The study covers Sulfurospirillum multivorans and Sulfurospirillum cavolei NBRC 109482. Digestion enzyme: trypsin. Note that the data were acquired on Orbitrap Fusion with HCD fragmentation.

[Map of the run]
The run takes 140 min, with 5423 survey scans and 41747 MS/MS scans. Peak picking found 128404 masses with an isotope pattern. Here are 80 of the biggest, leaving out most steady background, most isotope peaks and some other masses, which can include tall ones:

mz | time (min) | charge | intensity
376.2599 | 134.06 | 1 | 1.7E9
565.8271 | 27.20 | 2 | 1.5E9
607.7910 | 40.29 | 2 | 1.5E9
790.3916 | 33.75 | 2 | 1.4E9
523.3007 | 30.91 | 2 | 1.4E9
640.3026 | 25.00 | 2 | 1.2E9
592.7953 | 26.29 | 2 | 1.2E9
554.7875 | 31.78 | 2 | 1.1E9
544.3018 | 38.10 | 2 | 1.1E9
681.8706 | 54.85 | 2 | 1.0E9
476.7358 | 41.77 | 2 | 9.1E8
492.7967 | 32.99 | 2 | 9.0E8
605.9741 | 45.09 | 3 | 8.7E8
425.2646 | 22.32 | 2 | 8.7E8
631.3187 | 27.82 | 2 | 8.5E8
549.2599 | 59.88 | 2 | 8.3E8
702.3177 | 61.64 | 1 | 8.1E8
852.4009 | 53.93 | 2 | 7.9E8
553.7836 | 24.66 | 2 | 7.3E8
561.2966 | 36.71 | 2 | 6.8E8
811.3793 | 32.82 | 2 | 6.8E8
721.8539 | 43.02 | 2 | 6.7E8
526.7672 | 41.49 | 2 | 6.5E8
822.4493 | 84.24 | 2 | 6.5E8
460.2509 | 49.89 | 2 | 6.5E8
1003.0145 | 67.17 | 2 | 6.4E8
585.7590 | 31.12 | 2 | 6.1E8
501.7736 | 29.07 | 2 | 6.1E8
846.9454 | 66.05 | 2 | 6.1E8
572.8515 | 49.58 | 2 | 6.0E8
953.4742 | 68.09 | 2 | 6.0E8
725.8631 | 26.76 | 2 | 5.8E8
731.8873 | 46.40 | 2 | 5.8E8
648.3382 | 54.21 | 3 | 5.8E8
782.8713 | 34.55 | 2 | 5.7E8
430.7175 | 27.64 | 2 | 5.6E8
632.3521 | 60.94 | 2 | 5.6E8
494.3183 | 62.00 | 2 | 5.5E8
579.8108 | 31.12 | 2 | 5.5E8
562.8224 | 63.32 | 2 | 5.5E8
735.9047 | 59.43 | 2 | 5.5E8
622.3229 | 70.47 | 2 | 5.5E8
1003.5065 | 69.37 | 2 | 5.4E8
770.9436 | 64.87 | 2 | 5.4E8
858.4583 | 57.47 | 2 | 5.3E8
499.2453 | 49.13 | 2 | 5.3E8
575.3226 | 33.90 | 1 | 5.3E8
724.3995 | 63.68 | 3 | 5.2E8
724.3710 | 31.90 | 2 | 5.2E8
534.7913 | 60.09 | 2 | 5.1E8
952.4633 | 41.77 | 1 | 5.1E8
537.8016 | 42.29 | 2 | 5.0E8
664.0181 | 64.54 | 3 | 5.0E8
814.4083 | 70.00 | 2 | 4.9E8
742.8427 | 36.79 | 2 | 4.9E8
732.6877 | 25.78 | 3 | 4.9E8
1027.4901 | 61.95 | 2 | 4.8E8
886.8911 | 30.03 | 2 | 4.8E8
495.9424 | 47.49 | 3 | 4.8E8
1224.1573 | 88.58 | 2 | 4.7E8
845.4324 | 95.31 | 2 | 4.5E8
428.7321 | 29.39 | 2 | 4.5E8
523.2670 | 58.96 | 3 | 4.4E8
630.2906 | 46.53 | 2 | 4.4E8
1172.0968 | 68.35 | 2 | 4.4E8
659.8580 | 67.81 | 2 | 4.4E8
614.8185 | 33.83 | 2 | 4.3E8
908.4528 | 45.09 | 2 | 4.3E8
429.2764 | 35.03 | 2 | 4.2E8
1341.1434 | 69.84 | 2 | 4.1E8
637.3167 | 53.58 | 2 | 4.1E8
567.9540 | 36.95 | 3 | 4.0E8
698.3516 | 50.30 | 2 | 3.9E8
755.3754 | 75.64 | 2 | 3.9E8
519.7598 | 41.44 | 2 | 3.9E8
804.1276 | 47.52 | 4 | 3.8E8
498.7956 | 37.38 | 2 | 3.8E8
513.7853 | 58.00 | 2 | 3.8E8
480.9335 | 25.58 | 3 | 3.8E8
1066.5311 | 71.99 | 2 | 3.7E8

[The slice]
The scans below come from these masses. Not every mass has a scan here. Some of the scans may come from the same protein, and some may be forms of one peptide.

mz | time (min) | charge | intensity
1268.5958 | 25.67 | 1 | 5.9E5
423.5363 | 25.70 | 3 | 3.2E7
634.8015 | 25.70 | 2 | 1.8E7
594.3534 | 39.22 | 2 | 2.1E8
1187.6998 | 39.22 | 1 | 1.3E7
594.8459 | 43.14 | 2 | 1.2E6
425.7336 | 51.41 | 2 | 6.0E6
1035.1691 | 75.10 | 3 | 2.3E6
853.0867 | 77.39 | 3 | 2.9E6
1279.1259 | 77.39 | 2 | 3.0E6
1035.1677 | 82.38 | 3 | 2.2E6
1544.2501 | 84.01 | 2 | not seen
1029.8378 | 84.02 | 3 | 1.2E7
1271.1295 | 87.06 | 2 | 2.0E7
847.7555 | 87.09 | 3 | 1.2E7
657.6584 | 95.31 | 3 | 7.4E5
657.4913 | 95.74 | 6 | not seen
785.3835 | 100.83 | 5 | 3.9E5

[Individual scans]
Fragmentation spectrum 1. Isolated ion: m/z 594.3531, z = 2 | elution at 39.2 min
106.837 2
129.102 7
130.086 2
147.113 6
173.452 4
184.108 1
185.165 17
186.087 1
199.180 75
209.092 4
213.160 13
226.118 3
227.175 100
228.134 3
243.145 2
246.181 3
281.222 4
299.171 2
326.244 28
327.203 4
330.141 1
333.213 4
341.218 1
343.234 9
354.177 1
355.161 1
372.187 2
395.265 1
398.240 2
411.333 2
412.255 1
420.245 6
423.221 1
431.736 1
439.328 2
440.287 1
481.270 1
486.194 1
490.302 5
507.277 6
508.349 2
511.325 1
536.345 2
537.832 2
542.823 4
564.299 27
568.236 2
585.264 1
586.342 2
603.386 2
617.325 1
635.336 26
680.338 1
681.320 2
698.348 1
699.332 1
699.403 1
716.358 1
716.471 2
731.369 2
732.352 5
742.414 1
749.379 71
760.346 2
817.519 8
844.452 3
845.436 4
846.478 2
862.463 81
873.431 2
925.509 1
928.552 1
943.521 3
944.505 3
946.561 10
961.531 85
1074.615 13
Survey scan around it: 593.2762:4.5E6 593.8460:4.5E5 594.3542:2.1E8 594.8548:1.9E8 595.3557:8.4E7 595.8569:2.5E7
Peptide matches:
  ILVLNAGSSSVK - 0.99
What each peak is:
y1-H2O 129.102
y1-NH3 130.086
y1 147.113
internal-LV-CO 185.165
internal-NA 186.087
a2 199.180
internal-LV 213.160
b2 227.175
internal-LN 228.134
y2 246.181
internal-LNA 299.171
b3 326.244
internal-VLN 327.203
internal-NAGS 330.141
y3 333.213
internal-VLNA 398.240
a4 411.333
y4 420.245
y9-NH3(2+) 423.221
y9(2+) 431.736
b4 439.328
internal-LVLN 440.287
y10(2+) 481.270
y5 507.277
b5-NH3 536.345
y6 564.299
y7-H2O 617.325
y7 635.336
y8-H2O 731.369
y8-NH3 732.352
y8 749.379
y9-H2O 844.452
y9-NH3 845.436
y9 862.463
y10-H2O 943.521
y10-NH3 944.505
y10 961.531
y11 1074.615
Looks chimeric with: NKETLIFPVK (2+), giving b2 243.145, y3 343.234, b3 372.187, y4 490.302, y5 603.386, b6 699.403, y6 716.471, y7 817.519, y8 946.561

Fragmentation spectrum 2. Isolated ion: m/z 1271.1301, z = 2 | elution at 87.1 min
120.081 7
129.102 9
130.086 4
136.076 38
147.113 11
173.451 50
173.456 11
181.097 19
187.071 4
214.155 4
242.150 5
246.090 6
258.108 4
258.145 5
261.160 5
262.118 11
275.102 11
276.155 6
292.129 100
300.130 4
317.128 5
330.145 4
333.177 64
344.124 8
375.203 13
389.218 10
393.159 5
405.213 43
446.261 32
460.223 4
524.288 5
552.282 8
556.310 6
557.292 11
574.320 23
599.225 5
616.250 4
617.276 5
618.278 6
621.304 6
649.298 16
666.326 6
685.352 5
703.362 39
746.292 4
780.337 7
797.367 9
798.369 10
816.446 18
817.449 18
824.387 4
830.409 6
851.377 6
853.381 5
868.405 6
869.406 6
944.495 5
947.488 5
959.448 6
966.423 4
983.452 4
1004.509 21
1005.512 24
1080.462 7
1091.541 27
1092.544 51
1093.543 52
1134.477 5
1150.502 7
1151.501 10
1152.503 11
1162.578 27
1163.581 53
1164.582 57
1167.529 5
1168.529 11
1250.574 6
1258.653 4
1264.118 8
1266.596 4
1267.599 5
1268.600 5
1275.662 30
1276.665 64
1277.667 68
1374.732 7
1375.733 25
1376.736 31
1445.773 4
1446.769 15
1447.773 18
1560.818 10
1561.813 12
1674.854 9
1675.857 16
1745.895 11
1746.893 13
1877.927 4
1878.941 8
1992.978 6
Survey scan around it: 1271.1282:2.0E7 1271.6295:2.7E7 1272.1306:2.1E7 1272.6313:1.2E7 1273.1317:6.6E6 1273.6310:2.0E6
Peptide matches:
  YQLFNMANNAVLASGMIEQIGEK - 0.99
What each peak is:
Imm-F 120.081
y1-H2O 129.102
y1-NH3 130.086
Imm-Y 136.076
y1 147.113
internal-GE 187.071
internal-QL-CO 214.155
internal-QL 242.150
internal-NM 246.090
internal-EQ 258.108
y2-H2O 258.145
internal-LF 261.160
internal-FN 262.118
b2-NH3 275.102
y2 276.155
b2 292.129
internal-ANN 300.130
internal-NMA 317.128
y3 333.177
internal-LFN 375.203
internal-QLF 389.218
internal-FNM 393.159
b3 405.213
y4 446.261
a4 524.288
b4 552.282
y5-H2O 556.310
y5-NH3 557.292
y5 574.320
b5-NH3 649.298
b5 666.326
y6-H2O 685.352
y6 703.362
b6-NH3 780.337
b6 797.367
y7 816.446
y7+i 817.449
b7-NH3 851.377
b7 868.405
b7+i 869.406
y8 947.488
y9 1004.509
y9+i 1005.512
y10 1091.541
b10-NH3 1150.502
b10-NH3+i 1151.501
b10-NH3+2i 1152.503
y11 1162.578
b10 1167.529
b11 1266.596
b11+i 1267.599
b11+2i 1268.600
y12 1275.662
y13 1374.732
y14 1445.773

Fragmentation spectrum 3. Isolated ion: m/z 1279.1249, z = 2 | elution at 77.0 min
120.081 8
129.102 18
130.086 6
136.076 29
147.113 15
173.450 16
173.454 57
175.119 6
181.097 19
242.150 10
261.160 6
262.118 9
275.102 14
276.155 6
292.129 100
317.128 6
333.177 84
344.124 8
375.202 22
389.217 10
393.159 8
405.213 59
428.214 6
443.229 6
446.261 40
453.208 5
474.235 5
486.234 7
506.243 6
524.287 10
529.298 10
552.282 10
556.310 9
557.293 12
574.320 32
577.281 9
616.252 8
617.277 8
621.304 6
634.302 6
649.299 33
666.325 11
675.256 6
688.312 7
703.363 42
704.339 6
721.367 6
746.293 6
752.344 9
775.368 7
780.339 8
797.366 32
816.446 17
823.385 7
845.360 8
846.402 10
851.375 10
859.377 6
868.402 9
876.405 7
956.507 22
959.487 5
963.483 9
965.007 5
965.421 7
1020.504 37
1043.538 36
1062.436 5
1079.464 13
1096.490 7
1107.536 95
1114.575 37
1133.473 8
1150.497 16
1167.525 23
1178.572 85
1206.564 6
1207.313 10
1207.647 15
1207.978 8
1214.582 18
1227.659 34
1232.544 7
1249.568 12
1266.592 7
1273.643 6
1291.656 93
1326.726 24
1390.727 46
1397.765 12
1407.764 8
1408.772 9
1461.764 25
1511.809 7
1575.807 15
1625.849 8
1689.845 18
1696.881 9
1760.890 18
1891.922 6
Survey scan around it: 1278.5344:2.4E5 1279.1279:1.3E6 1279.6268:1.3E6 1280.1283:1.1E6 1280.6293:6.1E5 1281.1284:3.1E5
Relative to scan 2, the neutral mass is about 15.99 Da heavier. The peaks in common include scan 2's b11, y1, y2, y3, y4, y5, y6 and y7. Shifted by that mass: that scan's y8 to 963.483, y9 to 1020.504, y10 to 1107.536, y11 to 1178.572, y12 to 1291.656.
Peptide matches:
  YQLFNMANNAVLASGM[Oxidation]IEQIGEK - 0.99
What each peak is:
Imm-F 120.081
y1-H2O 129.102
y1-NH3 130.086
Imm-Y 136.076
y1 147.113
internal-QL 242.150
internal-LF 261.160
internal-FN 262.118
b2-NH3 275.102
y2 276.155
b2 292.129
internal-NMA 317.128
y3 333.177
internal-LFN 375.202
internal-QLF 389.217
internal-FNM 393.159
b3 405.213
internal-EQIG 428.214
y4 446.261
internal-LFNM 506.243
a4 524.287
b4 552.282
y5-H2O 556.310
y5-NH3 557.293
y5 574.320
b5-NH3 649.299
b5 666.325
y6 703.363
b6-NH3 780.339
b6 797.366
y7 816.446
b7-NH3 851.375
b7 868.402
y9-CH4SO 956.507
y8 963.483
b8-NH3 965.421
y9 1020.504
y10-CH4SO 1043.538
b9-NH3 1079.464
b9 1096.490
y10 1107.536
y11-CH4SO 1114.575
b10-NH3 1150.497
b10 1167.525
y11 1178.572
y12-CH4SO 1227.659
b11-NH3 1249.568
b11 1266.592
y12-H2O 1273.643
y12 1291.656
y13-CH4SO 1326.726
y13 1390.727
y14-CH4SO 1397.765
y14 1461.764
y15-CH4SO 1511.809
y15 1575.807
y16-CH4SO 1625.849
y16 1689.845
y17-CH4SO 1696.881
y17 1760.890
y18 1891.922

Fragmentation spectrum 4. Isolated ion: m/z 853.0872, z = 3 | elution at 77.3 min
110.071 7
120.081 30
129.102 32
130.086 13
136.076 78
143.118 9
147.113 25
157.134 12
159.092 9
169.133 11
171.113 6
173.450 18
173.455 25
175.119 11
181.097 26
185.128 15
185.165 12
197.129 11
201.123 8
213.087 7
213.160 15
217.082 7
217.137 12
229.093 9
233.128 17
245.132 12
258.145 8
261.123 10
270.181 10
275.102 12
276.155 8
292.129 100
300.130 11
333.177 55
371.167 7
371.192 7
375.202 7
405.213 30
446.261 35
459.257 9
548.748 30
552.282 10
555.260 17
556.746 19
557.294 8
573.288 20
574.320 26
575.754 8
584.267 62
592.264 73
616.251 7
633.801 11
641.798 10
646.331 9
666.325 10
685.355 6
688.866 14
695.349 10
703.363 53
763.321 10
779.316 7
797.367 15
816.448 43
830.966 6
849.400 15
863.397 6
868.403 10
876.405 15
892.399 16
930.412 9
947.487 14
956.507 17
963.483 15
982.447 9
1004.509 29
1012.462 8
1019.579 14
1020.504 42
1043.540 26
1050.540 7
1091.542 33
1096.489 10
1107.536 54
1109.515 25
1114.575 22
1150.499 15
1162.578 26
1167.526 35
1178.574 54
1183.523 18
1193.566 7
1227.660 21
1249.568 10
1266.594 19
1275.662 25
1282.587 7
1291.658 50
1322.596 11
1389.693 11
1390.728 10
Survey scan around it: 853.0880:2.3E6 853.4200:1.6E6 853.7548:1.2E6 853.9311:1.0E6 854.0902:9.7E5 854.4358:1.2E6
The same neutral mass as scan 3, in a different charge state and at about the same time. Shared peaks include scan 3's y6, y7, y8, y9, y10, y11, y12 and y13.
Peptide matches:
  YQLFNMANNAVLASGM[Oxidation]IEQIGEK - 0.99
What each peak is:
Imm-F 120.081
y1-H2O 129.102
y1-NH3 130.086
Imm-Y 136.076
internal-AV-CO 143.118
y1 147.113
internal-LA-CO 157.134
internal-AV 171.113
internal-LA 185.128
internal-VL-CO 185.165
internal-VL 213.160
internal-NN 229.093
y2-H2O 258.145
b2-NH3 275.102
y2 276.155
b2 292.129
internal-ANN 300.130
y3 333.177
internal-ANNA 371.167
internal-IEQ 371.192
internal-LFN 375.202
b3 405.213
y4 446.261
b4 552.282
y5-NH3 557.294
y5 574.320
y12(2+) 646.331
b5 666.325
y6-H2O 685.355
y6 703.363
b6 797.367
y7 816.448
b7 868.403
y9-CH4SO 956.507
y8 963.483
b8 982.447
y9 1020.504
y10-CH4SO 1043.540
b9 1096.489
y10 1107.536
y11-CH4SO 1114.575
b10-NH3 1150.499
b10 1167.526
y11 1178.574
y12-CH4SO 1227.660
b11-NH3 1249.568
b11 1266.594
y12 1291.658
y13 1390.728

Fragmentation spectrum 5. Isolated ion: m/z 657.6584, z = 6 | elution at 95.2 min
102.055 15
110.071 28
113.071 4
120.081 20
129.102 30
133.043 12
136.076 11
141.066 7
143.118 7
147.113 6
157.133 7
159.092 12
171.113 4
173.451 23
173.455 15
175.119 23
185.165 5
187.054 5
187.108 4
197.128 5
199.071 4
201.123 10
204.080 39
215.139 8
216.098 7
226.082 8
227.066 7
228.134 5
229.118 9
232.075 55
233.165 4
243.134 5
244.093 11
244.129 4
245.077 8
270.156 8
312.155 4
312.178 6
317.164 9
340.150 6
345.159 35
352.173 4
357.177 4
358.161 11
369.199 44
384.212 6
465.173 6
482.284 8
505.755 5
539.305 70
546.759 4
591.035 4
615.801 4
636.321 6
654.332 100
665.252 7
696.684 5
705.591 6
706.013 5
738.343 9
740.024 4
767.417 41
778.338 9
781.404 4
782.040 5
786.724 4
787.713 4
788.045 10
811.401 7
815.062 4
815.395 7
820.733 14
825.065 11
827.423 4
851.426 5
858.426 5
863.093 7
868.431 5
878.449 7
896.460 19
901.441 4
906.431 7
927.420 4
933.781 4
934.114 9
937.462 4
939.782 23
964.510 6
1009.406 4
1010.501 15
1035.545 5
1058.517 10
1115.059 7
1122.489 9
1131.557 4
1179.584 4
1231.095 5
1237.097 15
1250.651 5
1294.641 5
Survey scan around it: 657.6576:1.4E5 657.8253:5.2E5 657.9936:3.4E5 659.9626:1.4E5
Peptide matches:
  C[Carbamidomethyl]AIPDHDEALKWMSQALIHSGVIEDLNELDGIGHR with an M+1 precursor - 0.98
What each peak is:
Imm-E 102.055
Imm-H 110.071
a1 133.043
internal-GI-CO 143.118
Imm-W 159.092
internal-GI 171.113
y1 175.119
internal-DL-CO 201.123
a2 204.080
internal-IE-CO 215.139
internal-SQ 216.098
internal-NE-H2O 226.082
internal-DE-H2O 227.066
internal-LN 228.134
internal-DL 229.118
b2 232.075
internal-IE 243.134
internal-NE 244.093
internal-SGV 244.129
internal-DE 245.077
y5(2+) 270.156
y2 312.178
a3 317.164
internal-IED-H2O 340.150
b3 345.159
y3-NH3 352.173
internal-LNE 357.177
internal-IED 358.161
y3 369.199
y7(2+) 384.212
internal-PDHD 465.173
y4 482.284
y9(2+) 505.755
y5 539.305
y6-H2O 636.321
y6 654.332
internal-PDHDEA 665.252
y7 767.417
y14-H2O(2+) 781.404
b21(3+) 787.713
b21(3+)+i 788.045
b22(3+) 820.733
b23(3+) 858.426
y8-H2O 878.449
y8 896.460
b24(3+) 901.441
b16(2+) 927.420
b25(3+) 939.782
b9 1009.406
y9 1010.501
b10 1122.489

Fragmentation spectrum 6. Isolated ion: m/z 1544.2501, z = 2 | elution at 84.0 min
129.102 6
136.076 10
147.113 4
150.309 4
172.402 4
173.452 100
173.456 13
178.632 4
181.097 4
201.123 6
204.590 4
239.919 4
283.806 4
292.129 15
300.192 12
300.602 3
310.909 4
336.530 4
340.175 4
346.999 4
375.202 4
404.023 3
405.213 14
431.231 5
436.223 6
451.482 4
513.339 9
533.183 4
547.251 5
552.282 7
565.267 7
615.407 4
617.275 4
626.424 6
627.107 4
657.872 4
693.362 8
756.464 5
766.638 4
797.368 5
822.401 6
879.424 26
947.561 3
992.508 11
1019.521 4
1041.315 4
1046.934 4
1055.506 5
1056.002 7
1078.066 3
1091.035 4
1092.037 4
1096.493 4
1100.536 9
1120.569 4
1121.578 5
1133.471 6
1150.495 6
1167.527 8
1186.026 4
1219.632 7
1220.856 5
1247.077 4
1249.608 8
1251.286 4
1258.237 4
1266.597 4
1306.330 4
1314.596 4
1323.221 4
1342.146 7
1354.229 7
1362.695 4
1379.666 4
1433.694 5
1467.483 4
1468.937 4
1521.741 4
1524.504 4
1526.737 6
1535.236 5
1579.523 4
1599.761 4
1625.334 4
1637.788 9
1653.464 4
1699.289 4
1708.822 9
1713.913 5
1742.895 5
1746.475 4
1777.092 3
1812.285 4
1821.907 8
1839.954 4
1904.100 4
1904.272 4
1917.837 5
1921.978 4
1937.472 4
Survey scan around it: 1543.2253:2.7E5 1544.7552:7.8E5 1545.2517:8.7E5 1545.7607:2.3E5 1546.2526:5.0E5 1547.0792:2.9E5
Against scan 2, the neutral mass is about 546.24 Da heavier. Recurring here: that scan's b2, b3, b4, b6, b10, b11 and y1. Moved by the same mass: that scan's y2 to 822.401 (y7 here), y3 to 879.424 (y8 here), y4 to 992.508 (y9 here), y5 to 1120.569 (y10 here), y6 to 1249.608 (y11 here).
Peptide matches:
  YQLFNMANNAVLASGMIEQIGEKESMAK - 0.99
What each peak is:
y1-H2O 129.102
Imm-Y 136.076
y1 147.113
y2-NH3 201.123
b2 292.129
internal-LFN 375.202
b3 405.213
y4 436.223
y5-H2O 547.251
b4 552.282
y5 565.267
y6 693.362
b6 797.368
y7 822.401
y8 879.424
y9 992.508
b9 1096.493
y10 1120.569
y10+i 1121.578
b10-NH3 1150.495
b10 1167.527
y11 1249.608
b11 1266.597
y25(2+) 1342.146
y12 1362.695
b12 1379.666
b13-NH3 1433.694
precursor-H2O(2+) 1535.236
y15 1637.788
y16 1708.822
y17 1821.907

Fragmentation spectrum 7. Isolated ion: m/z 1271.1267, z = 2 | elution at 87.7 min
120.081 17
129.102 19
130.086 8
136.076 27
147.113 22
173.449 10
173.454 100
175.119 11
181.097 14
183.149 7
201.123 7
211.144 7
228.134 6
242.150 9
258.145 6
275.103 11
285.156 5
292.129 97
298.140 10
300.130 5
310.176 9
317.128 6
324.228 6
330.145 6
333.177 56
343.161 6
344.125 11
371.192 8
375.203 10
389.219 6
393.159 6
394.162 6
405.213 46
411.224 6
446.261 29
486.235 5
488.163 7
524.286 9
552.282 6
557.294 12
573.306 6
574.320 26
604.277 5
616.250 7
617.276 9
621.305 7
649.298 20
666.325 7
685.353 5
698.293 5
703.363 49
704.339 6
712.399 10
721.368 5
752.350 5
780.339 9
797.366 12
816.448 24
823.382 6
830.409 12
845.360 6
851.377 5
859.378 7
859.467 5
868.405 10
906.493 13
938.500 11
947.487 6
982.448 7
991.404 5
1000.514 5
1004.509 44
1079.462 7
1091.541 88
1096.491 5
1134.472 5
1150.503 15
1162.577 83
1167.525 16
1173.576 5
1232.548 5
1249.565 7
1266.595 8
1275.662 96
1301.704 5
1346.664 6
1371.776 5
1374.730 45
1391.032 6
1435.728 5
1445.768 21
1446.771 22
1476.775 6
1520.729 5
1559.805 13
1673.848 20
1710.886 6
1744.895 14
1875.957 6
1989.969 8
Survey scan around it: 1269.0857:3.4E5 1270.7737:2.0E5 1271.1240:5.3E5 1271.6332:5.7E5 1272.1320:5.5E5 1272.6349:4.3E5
Same precursor as scan 2. Shared peaks include scan 2's y7, y8, y9, y10, y11, y12, y13 and y14.
Peptide matches:
  YQLFNMANNAVLASGMIEQIGEK - 0.99
What each peak is:
Imm-F 120.081
y1-H2O 129.102
y1-NH3 130.086
Imm-Y 136.076
y1 147.113
internal-QL 242.150
y2-H2O 258.145
b2-NH3 275.103
internal-NAV 285.156
b2 292.129
internal-ANN 300.130
internal-NMA 317.128
y3 333.177
internal-IEQ 371.192
internal-LFN 375.203
internal-QLF 389.219
internal-FNM 393.159
b3 405.213
y4 446.261
a4 524.286
b4 552.282
y5-NH3 557.294
y5 574.320
b5-NH3 649.298
b5 666.325
y6-H2O 685.353
y6 703.363
b6-NH3 780.339
b6 797.366
y7 816.448
b7-NH3 851.377
b7 868.405
y8 947.487
b8 982.448
y9 1004.509
b9-NH3 1079.462
y10 1091.541
b9 1096.491
b10-NH3 1150.503
y11 1162.577
b10 1167.525
b11-NH3 1249.565
b11 1266.595
y12 1275.662
y13 1374.730
y14 1445.768
y14+i 1446.771
b14-NH3 1520.729
y15 1559.805
y16 1673.848
y17 1744.895
y19 1989.969

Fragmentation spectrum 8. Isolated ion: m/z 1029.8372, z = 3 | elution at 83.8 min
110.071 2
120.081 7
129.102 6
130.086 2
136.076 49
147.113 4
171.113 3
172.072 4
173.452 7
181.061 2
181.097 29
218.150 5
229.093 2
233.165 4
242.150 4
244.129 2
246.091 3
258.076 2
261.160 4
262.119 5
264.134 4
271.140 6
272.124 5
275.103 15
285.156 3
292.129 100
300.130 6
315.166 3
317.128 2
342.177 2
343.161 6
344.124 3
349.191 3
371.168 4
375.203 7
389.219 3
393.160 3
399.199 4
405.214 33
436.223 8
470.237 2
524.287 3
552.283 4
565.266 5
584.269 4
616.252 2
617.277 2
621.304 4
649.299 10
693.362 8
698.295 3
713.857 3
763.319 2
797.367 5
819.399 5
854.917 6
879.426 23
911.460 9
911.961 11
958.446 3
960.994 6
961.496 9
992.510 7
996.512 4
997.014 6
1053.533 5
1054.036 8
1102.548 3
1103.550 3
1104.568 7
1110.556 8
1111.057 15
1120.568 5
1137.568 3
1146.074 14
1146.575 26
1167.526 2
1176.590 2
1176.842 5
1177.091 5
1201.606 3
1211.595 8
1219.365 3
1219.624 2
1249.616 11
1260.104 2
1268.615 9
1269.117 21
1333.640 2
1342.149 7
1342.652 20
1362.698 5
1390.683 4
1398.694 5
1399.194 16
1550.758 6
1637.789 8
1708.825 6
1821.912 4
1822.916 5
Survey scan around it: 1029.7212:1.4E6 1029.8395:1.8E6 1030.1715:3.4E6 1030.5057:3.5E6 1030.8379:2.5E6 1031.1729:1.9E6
The same neutral mass as scan 6, in a different charge state and at about the same time. Shared peaks include that scan's y9, y10, y11, y12, y15, y16, y17 and y25(2+).
Peptide matches:
  YQLFNMANNAVLASGMIEQIGEKESMAK - 0.99
What each peak is:
Imm-F 120.081
y1-H2O 129.102
y1-NH3 130.086
Imm-Y 136.076
y1 147.113
internal-AV 171.113
y2 218.150
internal-NN 229.093
internal-LF-CO 233.165
internal-QL 242.150
internal-NM 246.091
internal-LF 261.160
internal-FN 262.119
a2 264.134
b2-NH3 275.103
internal-NAV 285.156
b2 292.129
internal-ANN 300.130
internal-GEK 315.166
internal-NMA 317.128
y3 349.191
internal-ANNA 371.168
internal-LFN 375.203
internal-QLF 389.219
internal-FNM 393.160
internal-NNAV 399.199
b3 405.214
y4 436.223
a4 524.287
b4 552.283
y5 565.266
b5-NH3 649.299
y6 693.362
b6 797.367
y15(2+) 819.399
y16(2+) 854.917
y8 879.426
y17(2+) 911.460
y17(2+)+i 911.961
y18(2+) 960.994
y18(2+)+i 961.496
y9 992.510
y19(2+) 996.512
y19(2+)+i 997.014
y20(2+) 1053.533
y20(2+)+i 1054.036
y10-H2O 1102.548
y10-NH3 1103.550
y21(2+) 1110.556
y21(2+)+i 1111.057
y10 1120.568
y22-NH3(2+) 1137.568
y22(2+) 1146.074
y22(2+)+i 1146.575
b10 1167.526
y23(2+) 1211.595
y11 1249.616
y24-NH3(2+) 1260.104
y24(2+) 1268.615
y24(2+)+i 1269.117
y25-NH3(2+) 1333.640
y25(2+) 1342.149
y25(2+)+i 1342.652
y12 1362.698
y26(2+) 1398.694
y14 1550.758
y15 1637.789
y16 1708.825
y17 1821.912
y17+i 1822.916

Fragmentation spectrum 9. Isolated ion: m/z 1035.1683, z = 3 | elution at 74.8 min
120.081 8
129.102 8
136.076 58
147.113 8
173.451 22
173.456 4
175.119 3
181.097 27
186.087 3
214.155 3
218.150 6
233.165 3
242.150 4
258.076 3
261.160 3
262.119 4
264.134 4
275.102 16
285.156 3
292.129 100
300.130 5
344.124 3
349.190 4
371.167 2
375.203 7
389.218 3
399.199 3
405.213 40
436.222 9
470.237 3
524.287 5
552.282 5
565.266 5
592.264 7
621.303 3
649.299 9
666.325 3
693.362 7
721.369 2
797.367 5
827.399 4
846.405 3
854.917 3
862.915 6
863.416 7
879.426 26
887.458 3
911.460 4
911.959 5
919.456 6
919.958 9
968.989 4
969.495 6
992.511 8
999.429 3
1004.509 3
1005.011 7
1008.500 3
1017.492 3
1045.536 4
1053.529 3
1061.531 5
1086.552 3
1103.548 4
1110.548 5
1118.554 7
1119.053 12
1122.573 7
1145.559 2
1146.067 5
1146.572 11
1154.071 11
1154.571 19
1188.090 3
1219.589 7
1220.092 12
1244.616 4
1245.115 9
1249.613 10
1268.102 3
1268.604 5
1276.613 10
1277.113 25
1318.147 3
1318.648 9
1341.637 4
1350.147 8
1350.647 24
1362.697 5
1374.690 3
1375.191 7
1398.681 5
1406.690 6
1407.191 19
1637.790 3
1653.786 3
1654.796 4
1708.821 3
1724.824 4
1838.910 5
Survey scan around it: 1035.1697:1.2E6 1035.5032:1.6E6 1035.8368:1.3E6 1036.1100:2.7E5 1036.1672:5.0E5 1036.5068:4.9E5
Relative to scan 8, the neutral mass is about 15.99 Da heavier. Recurring here: scan 8's y3, y4, y5, y6, y8, y9, y11 and y12. Moved by the same mass, divided by the ion's charge: that scan's y15 to 1653.786, y15(2+) to 827.399, y16 to 1724.824, y16(2+) to 862.915, y17(2+) to 919.456.
Peptide matches:
  YQLFNMANNAVLASGM[Oxidation]IEQIGEKESMAK - 0.99
What each peak is:
Imm-F 120.081
y1-H2O 129.102
Imm-Y 136.076
y1 147.113
internal-AN 186.087
internal-QL-CO 214.155
y2 218.150
internal-LF-CO 233.165
internal-QL 242.150
internal-LF 261.160
internal-FN 262.119
a2 264.134
b2-NH3 275.102
internal-NAV 285.156
b2 292.129
internal-ANN 300.130
y3 349.190
internal-ANNA 371.167
internal-LFN 375.203
internal-QLF 389.218
internal-NNAV 399.199
b3 405.213
y4 436.222
a4 524.287
b4 552.282
y5 565.266
b5-NH3 649.299
b5 666.325
y6 693.362
b6 797.367
y15(2+) 827.399
y16(2+) 862.915
y16(2+)+i 863.416
y8 879.426
y17-CH4SO(2+) 887.458
y17(2+) 919.456
y17(2+)+i 919.958
y18(2+) 968.989
y18(2+)+i 969.495
y9 992.511
y19(2+) 1004.509
y20(2+) 1061.531
y21-CH4SO(2+) 1086.552
y10-NH3 1103.548
y21(2+) 1118.554
y21(2+)+i 1119.053
y22-NH3(2+) 1145.559
y22-NH3(2+)+i 1146.067
y22-NH3(2+)+2i 1146.572
y22(2+) 1154.071
y22(2+)+i 1154.571
y23(2+) 1219.589
y23(2+)+i 1220.092
y24-CH4SO(2+) 1244.616
y24-CH4SO(2+)+i 1245.115
y11 1249.613
y24-NH3(2+) 1268.102
y24-NH3(2+)+i 1268.604
y24(2+) 1276.613
y24(2+)+i 1277.113
y25-CH4SO(2+) 1318.147
y25-CH4SO(2+)+i 1318.648
y25-NH3(2+) 1341.637
y25(2+) 1350.147
y25(2+)+i 1350.647
y12 1362.697
y26-CH4SO(2+) 1374.690
y26-CH4SO(2+)+i 1375.191
y26(2+) 1406.690
y26(2+)+i 1407.191
y15 1653.786
y15+i 1654.796
y16 1724.824

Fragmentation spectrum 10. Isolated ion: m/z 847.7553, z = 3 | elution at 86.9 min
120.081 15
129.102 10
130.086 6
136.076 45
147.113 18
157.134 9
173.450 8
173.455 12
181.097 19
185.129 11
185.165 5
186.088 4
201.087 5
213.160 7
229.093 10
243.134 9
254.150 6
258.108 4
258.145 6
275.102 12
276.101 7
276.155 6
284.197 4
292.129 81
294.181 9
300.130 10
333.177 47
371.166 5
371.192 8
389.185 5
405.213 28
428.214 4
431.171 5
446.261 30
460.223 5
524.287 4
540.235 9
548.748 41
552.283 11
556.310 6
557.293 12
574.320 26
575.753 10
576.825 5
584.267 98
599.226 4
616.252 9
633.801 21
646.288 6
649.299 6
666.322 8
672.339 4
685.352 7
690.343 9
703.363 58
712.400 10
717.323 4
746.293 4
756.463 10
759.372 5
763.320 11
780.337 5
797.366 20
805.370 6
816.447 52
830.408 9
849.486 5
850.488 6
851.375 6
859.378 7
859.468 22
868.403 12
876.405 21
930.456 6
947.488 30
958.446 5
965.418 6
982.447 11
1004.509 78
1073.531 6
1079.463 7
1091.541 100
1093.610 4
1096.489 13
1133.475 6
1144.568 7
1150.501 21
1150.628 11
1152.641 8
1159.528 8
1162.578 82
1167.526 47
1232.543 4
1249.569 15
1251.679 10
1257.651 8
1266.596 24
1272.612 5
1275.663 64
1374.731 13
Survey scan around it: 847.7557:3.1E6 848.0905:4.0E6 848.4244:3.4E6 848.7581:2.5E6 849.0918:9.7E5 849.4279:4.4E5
The same neutral mass as scan 2, at another charge and at about the same time. The peaks in common include that scan's y6, y7, y8, y9, y10, y11, y12 and y13.
Peptide matches:
  YQLFNMANNAVLASGMIEQIGEK - 0.99
What each peak is:
Imm-F 120.081
y1-H2O 129.102
y1-NH3 130.086
Imm-Y 136.076
y1 147.113
internal-LA-CO 157.134
internal-LA 185.129
internal-VL-CO 185.165
internal-AN 186.088
internal-VL 213.160
internal-NN 229.093
internal-IE 243.134
internal-EQ 258.108
y2-H2O 258.145
b2-NH3 275.102
internal-SGM 276.101
y2 276.155
internal-AVL 284.197
b2 292.129
internal-ANN 300.130
y3 333.177
internal-ANNA 371.166
internal-IEQ 371.192
internal-SGMI 389.185
b3 405.213
internal-EQIG 428.214
internal-NMAN 431.171
y4 446.261
a4 524.287
b4 552.283
y5-H2O 556.310
y5-NH3 557.293
y5 574.320
b5-NH3 649.299
b5 666.322
y6-H2O 685.352
y6 703.363
b6-NH3 780.337
b6 797.366
y7 816.447
b7-NH3 851.375
b7 868.403
y8-NH3 930.456
y8 947.488
b8-NH3 965.418
b8 982.447
y9 1004.509
y10-H2O 1073.531
b9-NH3 1079.463
y10 1091.541
b9 1096.489
y11-H2O 1144.568
b10-NH3 1150.501
y11 1162.578
b10 1167.526
b11-NH3 1249.569
y12-H2O 1257.651
b11 1266.596
y12 1275.663
y13 1374.731

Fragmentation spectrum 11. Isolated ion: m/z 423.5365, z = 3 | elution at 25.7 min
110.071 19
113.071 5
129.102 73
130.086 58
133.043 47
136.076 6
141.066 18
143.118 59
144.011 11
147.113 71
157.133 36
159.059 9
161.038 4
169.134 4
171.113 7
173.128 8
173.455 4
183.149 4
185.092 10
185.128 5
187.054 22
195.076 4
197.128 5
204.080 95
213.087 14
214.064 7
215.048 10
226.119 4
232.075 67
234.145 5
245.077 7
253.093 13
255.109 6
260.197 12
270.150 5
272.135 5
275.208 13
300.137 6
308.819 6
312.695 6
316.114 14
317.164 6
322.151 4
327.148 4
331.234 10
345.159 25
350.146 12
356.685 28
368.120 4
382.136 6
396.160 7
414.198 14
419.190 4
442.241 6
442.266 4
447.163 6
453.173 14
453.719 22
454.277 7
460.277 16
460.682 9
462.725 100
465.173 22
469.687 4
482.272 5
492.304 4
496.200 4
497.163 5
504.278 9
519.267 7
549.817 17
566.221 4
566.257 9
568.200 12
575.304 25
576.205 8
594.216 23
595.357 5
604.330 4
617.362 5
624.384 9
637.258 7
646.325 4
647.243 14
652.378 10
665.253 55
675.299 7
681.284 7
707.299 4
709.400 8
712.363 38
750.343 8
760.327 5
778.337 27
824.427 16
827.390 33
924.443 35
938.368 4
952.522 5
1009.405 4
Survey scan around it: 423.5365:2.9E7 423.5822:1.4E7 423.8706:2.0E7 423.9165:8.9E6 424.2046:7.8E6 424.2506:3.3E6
Peptide matches:
  C[Carbamidomethyl]AIPDHDEALK - 0.99
What each peak is:
Imm-H 110.071
y1-H2O 129.102
y1-NH3 130.086
a1 133.043
y1 147.113
internal-AI-CO 157.133
internal-PD-CO 185.092
internal-AI 185.128
a2 204.080
internal-PD 213.087
b2-H2O 214.064
b2 232.075
internal-DE 245.077
internal-DH 253.093
y2 260.197
y8(3+) 308.819
internal-DEA 316.114
a3 317.164
b3-H2O 327.148
y3 331.234
b3 345.159
internal-PDH 350.146
y6(2+) 356.685
internal-DHD 368.120
internal-HDE 382.136
b7-H2O(2+) 396.160
y7(2+) 414.198
y4-H2O 442.266
internal-HDEA 453.173
y8-H2O(2+) 453.719
y4 460.277
b8-H2O(2+) 460.682
y8(2+) 462.725
internal-PDHD 465.173
b8(2+) 469.687
b9-H2O(2+) 496.200
internal-DHDE 497.163
y9(2+) 519.267
y5 575.304
internal-PDHDE 594.216
internal-PDHDEA 665.253
y6 712.363
y7 827.390
y8 924.443
b8 938.368
b9 1009.405

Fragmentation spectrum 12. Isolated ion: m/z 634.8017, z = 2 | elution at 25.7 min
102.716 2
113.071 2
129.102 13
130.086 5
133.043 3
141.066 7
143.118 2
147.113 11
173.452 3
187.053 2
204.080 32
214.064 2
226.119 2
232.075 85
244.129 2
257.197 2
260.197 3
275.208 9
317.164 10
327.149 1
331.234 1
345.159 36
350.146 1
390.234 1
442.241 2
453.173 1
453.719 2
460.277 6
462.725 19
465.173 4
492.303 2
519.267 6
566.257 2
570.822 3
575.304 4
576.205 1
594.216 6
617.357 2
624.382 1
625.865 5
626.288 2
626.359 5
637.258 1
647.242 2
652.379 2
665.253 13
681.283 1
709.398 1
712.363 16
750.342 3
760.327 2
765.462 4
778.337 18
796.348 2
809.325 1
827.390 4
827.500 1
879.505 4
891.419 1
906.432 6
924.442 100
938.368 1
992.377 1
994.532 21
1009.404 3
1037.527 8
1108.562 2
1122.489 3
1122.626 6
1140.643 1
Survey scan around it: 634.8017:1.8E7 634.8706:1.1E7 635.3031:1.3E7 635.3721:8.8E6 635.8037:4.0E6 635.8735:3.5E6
Same neutral mass as scan 11, in a different charge state and at about the same time. Recurring here: scan 11's y3, y4, y5, y6, y7, y8, y8(2+) and y9(2+).
Peptide matches:
  C[Carbamidomethyl]AIPDHDEALK - 0.99
What each peak is:
y1-H2O 129.102
y1-NH3 130.086
a1 133.043
y1 147.113
a2 204.080
b2-H2O 214.064
b2 232.075
y2 260.197
a3 317.164
b3-H2O 327.149
y3 331.234
b3 345.159
internal-PDH 350.146
internal-HDEA 453.173
y8-H2O(2+) 453.719
y4 460.277
y8(2+) 462.725
internal-PDHD 465.173
y9(2+) 519.267
y5 575.304
internal-PDHDE 594.216
precursor-NH3(2+) 626.288
internal-PDHDEA 665.253
y6 712.363
b7 809.325
y7 827.390
y8-H2O 906.432
y8 924.442
b8 938.368
b9 1009.404
y9 1037.527
y10 1108.562
b10 1122.489

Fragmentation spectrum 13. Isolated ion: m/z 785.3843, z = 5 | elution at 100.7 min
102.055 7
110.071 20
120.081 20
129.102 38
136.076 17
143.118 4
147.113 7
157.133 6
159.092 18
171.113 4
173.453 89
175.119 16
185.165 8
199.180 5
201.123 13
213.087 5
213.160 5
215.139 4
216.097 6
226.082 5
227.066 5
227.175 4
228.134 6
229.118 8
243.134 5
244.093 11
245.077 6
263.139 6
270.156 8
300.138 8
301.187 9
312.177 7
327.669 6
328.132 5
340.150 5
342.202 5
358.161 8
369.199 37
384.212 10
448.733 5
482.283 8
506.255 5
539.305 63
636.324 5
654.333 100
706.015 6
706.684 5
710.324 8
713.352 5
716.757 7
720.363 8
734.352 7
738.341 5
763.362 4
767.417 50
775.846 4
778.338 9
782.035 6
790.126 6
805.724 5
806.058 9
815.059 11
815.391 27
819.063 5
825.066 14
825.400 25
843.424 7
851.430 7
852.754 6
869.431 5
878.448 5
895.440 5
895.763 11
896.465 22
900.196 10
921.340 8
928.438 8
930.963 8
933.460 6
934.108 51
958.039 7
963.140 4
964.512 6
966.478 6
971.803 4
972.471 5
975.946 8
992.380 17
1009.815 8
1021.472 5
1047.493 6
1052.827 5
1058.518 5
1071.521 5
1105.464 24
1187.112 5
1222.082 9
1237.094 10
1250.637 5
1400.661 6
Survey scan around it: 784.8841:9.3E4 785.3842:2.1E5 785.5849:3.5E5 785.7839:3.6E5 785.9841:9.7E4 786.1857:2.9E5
Peptide matches:
  C[Pyro-carbamidomethyl]AIPDHDEALKWMSQALIHSGVIEDLNELDGIGHR - 0.70
  anything else - 0.30
What each peak is:
Imm-E 102.055
Imm-H 110.071
internal-GI-CO 143.118
Imm-W 159.092
internal-GI 171.113
y1 175.119
internal-VI-CO 185.165
internal-LI-CO 199.180
internal-DL-CO 201.123
internal-PD 213.087
internal-VI 213.160
internal-IE-CO 215.139
internal-SQ 216.097
internal-NE-H2O 226.082
internal-DE-H2O 227.066
internal-LI 227.175
internal-LN 228.134
internal-DL 229.118
internal-IE 243.134
internal-NE 244.093
internal-DE 245.077
y5(2+) 270.156
a3 300.138
y2 312.177
y6(2+) 327.669
b3 328.132
internal-IED-H2O 340.150
internal-VIE 342.202
internal-IED 358.161
y3 369.199
y7(2+) 384.212
y8(2+) 448.733
y4 482.283
y5 539.305
y6-H2O 636.324
y6 654.333
b12(2+) 710.324
y7 767.417
b13(2+) 775.846
b21(3+) 782.035
b22(3+) 815.059
b22(3+)+i 815.391
b23(3+) 852.754
y8-H2O 878.448
b24(3+) 895.763
y8 896.465
b8 921.340
y17(2+) 930.963
b25(3+) 934.108
b26(3+) 971.803
b9 992.380
b27(3+) 1009.815
b28(3+) 1052.827
b10 1105.464
y22(2+) 1187.112
b22(2+) 1222.082
b25(2+) 1400.661

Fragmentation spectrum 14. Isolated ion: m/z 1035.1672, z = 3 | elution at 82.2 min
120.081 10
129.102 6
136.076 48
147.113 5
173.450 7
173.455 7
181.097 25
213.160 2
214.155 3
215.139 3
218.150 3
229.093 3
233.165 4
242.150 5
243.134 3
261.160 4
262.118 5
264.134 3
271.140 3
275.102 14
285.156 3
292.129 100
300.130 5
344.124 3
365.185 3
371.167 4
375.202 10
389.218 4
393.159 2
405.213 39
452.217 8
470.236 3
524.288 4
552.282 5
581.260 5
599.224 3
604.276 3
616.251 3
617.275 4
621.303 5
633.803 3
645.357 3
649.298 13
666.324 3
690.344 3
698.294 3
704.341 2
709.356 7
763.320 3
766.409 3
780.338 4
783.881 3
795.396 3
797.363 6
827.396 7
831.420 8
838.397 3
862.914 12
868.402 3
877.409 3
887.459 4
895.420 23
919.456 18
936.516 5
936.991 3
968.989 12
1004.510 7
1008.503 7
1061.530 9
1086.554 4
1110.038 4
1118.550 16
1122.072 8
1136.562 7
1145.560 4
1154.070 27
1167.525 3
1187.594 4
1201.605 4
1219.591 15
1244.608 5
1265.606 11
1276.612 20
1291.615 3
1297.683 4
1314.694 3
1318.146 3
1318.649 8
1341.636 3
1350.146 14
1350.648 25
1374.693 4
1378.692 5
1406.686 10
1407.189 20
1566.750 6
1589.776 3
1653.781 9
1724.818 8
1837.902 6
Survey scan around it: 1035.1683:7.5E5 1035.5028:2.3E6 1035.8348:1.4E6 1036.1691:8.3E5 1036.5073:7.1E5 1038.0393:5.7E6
Same precursor as scan 9, but 7 min later. A modification may sit on another residue here, which would move the fragments between the two sites. The peaks in common include scan 9's y19(2+), y20(2+), y21(2+), y22(2+), y23(2+), y24(2+), y25(2+) and y26(2+).
Peptide matches:
  YQLFNMANNAVLASGMIEQIGEKESM[Oxidation]AK - 0.99
What each peak is:
Imm-F 120.081
y1-H2O 129.102
Imm-Y 136.076
y1 147.113
internal-VL 213.160
internal-QL-CO 214.155
internal-IE-CO 215.139
y2 218.150
internal-NN 229.093
internal-LF-CO 233.165
internal-QL 242.150
internal-IE 243.134
internal-LF 261.160
internal-FN 262.118
a2 264.134
b2-NH3 275.102
internal-NAV 285.156
b2 292.129
internal-ANN 300.130
y3 365.185
internal-ANNA 371.167
internal-LFN 375.202
internal-QLF 389.218
internal-FNM 393.159
b3 405.213
y4 452.217
a4 524.288
b4 552.282
y5 581.260
y6-CH4SO 645.357
b5-NH3 649.298
b5 666.324
y6 709.356
b6-NH3 780.338
y14(2+) 783.881
y15-CH4SO(2+) 795.396
b6 797.363
y15(2+) 827.396
y8-CH4SO 831.420
y7 838.397
y16(2+) 862.914
b7 868.402
y8-H2O 877.409
y17-CH4SO(2+) 887.459
y8 895.420
y17(2+) 919.456
y18-CH4SO(2+) 936.991
y18(2+) 968.989
y19(2+) 1004.510
y9 1008.503
y20(2+) 1061.530
y21-CH4SO(2+) 1086.554
y21-NH3(2+) 1110.038
y21(2+) 1118.550
y22-CH4SO(2+) 1122.072
y10 1136.562
y22-NH3(2+) 1145.560
y22(2+) 1154.070
b10 1167.525
y23-CH4SO(2+) 1187.594
y11-CH4SO 1201.605
y23(2+) 1219.591
y24-CH4SO(2+) 1244.608
y11 1265.606
y24(2+) 1276.612
y12-CH4SO 1314.694
y25-CH4SO(2+) 1318.146
y25-NH3(2+) 1341.636
y25(2+) 1350.146
y25(2+)+i 1350.648
y26-CH4SO(2+) 1374.693
y12 1378.692
y26(2+) 1406.686
y26(2+)+i 1407.189
y14 1566.750
y15-CH4SO 1589.776
y15 1653.781
y16 1724.818
y17 1837.902

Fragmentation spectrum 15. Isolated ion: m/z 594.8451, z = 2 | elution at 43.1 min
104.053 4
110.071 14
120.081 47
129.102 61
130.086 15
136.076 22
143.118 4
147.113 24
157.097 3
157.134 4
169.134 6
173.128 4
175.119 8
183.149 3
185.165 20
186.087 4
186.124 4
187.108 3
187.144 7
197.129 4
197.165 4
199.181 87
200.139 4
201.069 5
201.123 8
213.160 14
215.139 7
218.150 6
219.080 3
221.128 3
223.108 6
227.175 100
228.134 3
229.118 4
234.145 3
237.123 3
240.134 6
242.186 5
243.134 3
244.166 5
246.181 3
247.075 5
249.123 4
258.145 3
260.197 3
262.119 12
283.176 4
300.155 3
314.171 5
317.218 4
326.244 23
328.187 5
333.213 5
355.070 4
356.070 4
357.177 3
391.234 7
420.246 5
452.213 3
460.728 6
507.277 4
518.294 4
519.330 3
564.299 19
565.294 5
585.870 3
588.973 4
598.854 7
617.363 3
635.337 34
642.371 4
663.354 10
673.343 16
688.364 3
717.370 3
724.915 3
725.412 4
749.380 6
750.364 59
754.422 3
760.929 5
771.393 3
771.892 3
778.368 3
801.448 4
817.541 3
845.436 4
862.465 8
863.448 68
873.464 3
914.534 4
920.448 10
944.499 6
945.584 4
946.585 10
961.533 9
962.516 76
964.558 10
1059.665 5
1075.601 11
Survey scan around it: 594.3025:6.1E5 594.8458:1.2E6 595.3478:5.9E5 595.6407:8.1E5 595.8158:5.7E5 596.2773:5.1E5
Against scan 1, this peptide measures about 0.98 Da heavier. Recurring here: scan 1's b3, y1, y2, y3, y4, y5, y6 and y7. Shifted by that mass: that scan's y8 to 750.364, y9 to 863.448, y10 to 962.516, y11 to 1075.601.
Peptide matches:
  ILVLN[Deamidated]AGSSSVK - 0.99
What each peak is:
y1-H2O 129.102
y1-NH3 130.086
y1 147.113
internal-LV-CO 185.165
internal-SV 187.108
a2 199.181
internal-LN[Deamidated]-CO 201.123
internal-LV 213.160
b2 227.175
internal-LN[Deamidated] 229.118
y2 246.181
internal-LN[Deamidated]A 300.155
b3 326.244
internal-VLN[Deamidated] 328.187
y3 333.213
internal-LN[Deamidated]AG 357.177
y4 420.246
y5 507.277
y6 564.299
y7 635.337
y8 750.364
y9-H2O 845.436
y9 863.448
y10-H2O 944.499
y10 962.516
y11 1075.601

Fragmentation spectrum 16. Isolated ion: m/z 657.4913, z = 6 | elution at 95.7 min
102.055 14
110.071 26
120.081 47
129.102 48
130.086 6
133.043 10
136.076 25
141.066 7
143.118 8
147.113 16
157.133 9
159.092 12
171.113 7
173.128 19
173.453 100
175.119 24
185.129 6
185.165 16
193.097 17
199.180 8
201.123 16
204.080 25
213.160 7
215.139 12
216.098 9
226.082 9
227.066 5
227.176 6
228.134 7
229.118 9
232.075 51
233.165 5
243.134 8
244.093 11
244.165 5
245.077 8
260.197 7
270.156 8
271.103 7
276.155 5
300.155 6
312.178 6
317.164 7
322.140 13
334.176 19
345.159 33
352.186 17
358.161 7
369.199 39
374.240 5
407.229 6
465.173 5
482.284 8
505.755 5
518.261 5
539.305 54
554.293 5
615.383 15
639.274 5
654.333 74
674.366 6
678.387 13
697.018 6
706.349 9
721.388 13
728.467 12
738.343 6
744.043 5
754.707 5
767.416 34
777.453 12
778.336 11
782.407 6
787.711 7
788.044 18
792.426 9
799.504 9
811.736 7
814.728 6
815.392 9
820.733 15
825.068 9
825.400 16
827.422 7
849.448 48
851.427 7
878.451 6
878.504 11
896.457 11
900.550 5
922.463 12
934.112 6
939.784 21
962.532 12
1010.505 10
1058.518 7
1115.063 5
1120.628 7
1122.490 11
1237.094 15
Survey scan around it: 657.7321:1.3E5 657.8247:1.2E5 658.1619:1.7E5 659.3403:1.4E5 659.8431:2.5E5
Compared with scan 12, this peptide measures about 2671.32 Da heavier. Recurring here: scan 12's b2, b3 and b10.
Peptide matches:
  C[Carbamidomethyl]AIPDHDEALKWMSQALIHSGVIEDLNELDGIGHR - 0.90
What each peak is:
Imm-E 102.055
Imm-H 110.071
a1 133.043
Imm-W 159.092
y1 175.119
a2 204.080
internal-GIG 228.134
b2 232.075
y5(2+) 270.156
y2 312.178
a3 317.164
b3 345.159
internal-IED 358.161
y3 369.199
internal-PDHD 465.173
y4 482.284
y9(2+) 505.755
y5 539.305
y6 654.333
y7 767.416
b21(3+) 787.711
b21(3+)+i 788.044
b22(3+) 820.733
y8-H2O 878.451
y8 896.457
b25(3+) 939.784
y9 1010.505
b10 1122.490

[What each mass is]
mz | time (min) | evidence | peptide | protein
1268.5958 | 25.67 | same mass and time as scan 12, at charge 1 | C[Carbamidomethyl]AIPDHDEALK | ackA
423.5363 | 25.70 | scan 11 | C[Carbamidomethyl]AIPDHDEALK | ackA
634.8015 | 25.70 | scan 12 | C[Carbamidomethyl]AIPDHDEALK | ackA
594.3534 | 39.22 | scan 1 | ILVLNAGSSSVK | ackA
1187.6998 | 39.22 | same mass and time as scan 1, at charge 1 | ILVLNAGSSSVK | ackA
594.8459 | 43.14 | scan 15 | ILVLN[Deamidated]AGSSSVK | ackA
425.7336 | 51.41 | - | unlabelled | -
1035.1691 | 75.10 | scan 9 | YQLFNMANNAVLASGM[Oxidation]IEQIGEKESMAK | ackA
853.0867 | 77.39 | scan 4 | YQLFNMANNAVLASGM[Oxidation]IEQIGEK | ackA
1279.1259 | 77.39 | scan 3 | YQLFNMANNAVLASGM[Oxidation]IEQIGEK | ackA
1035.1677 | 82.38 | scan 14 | YQLFNMANNAVLASGMIEQIGEKESM[Oxidation]AK | ackA
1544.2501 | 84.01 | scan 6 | YQLFNMANNAVLASGMIEQIGEKESMAK | ackA
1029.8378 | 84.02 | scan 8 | YQLFNMANNAVLASGMIEQIGEKESMAK | ackA
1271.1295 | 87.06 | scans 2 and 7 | YQLFNMANNAVLASGMIEQIGEK | ackA
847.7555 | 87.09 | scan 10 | YQLFNMANNAVLASGMIEQIGEK | ackA
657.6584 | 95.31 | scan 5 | C[Carbamidomethyl]AIPDHDEALKWMSQALIHSGVIEDLNELDGIGHR with an M+1 precursor | ackA
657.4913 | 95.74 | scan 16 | C[Carbamidomethyl]AIPDHDEALKWMSQALIHSGVIEDLNELDGIGHR | ackA
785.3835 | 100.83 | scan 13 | C[Pyro-carbamidomethyl]AIPDHDEALKWMSQALIHSGVIEDLNELDGIGHR (uncertain) | ackA, if the peptide is right

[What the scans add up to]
- Scans 1, 2, 3, 4, 5, 6, 7, 8, 9, 10, 11, 12, 14, 15 and 16: 5 peptides of Acetate kinase (ackA, A0AA86ALM5). These scans cover residues 3-42 and 59-93 of its 402 residues. Scan 13 may belong here too.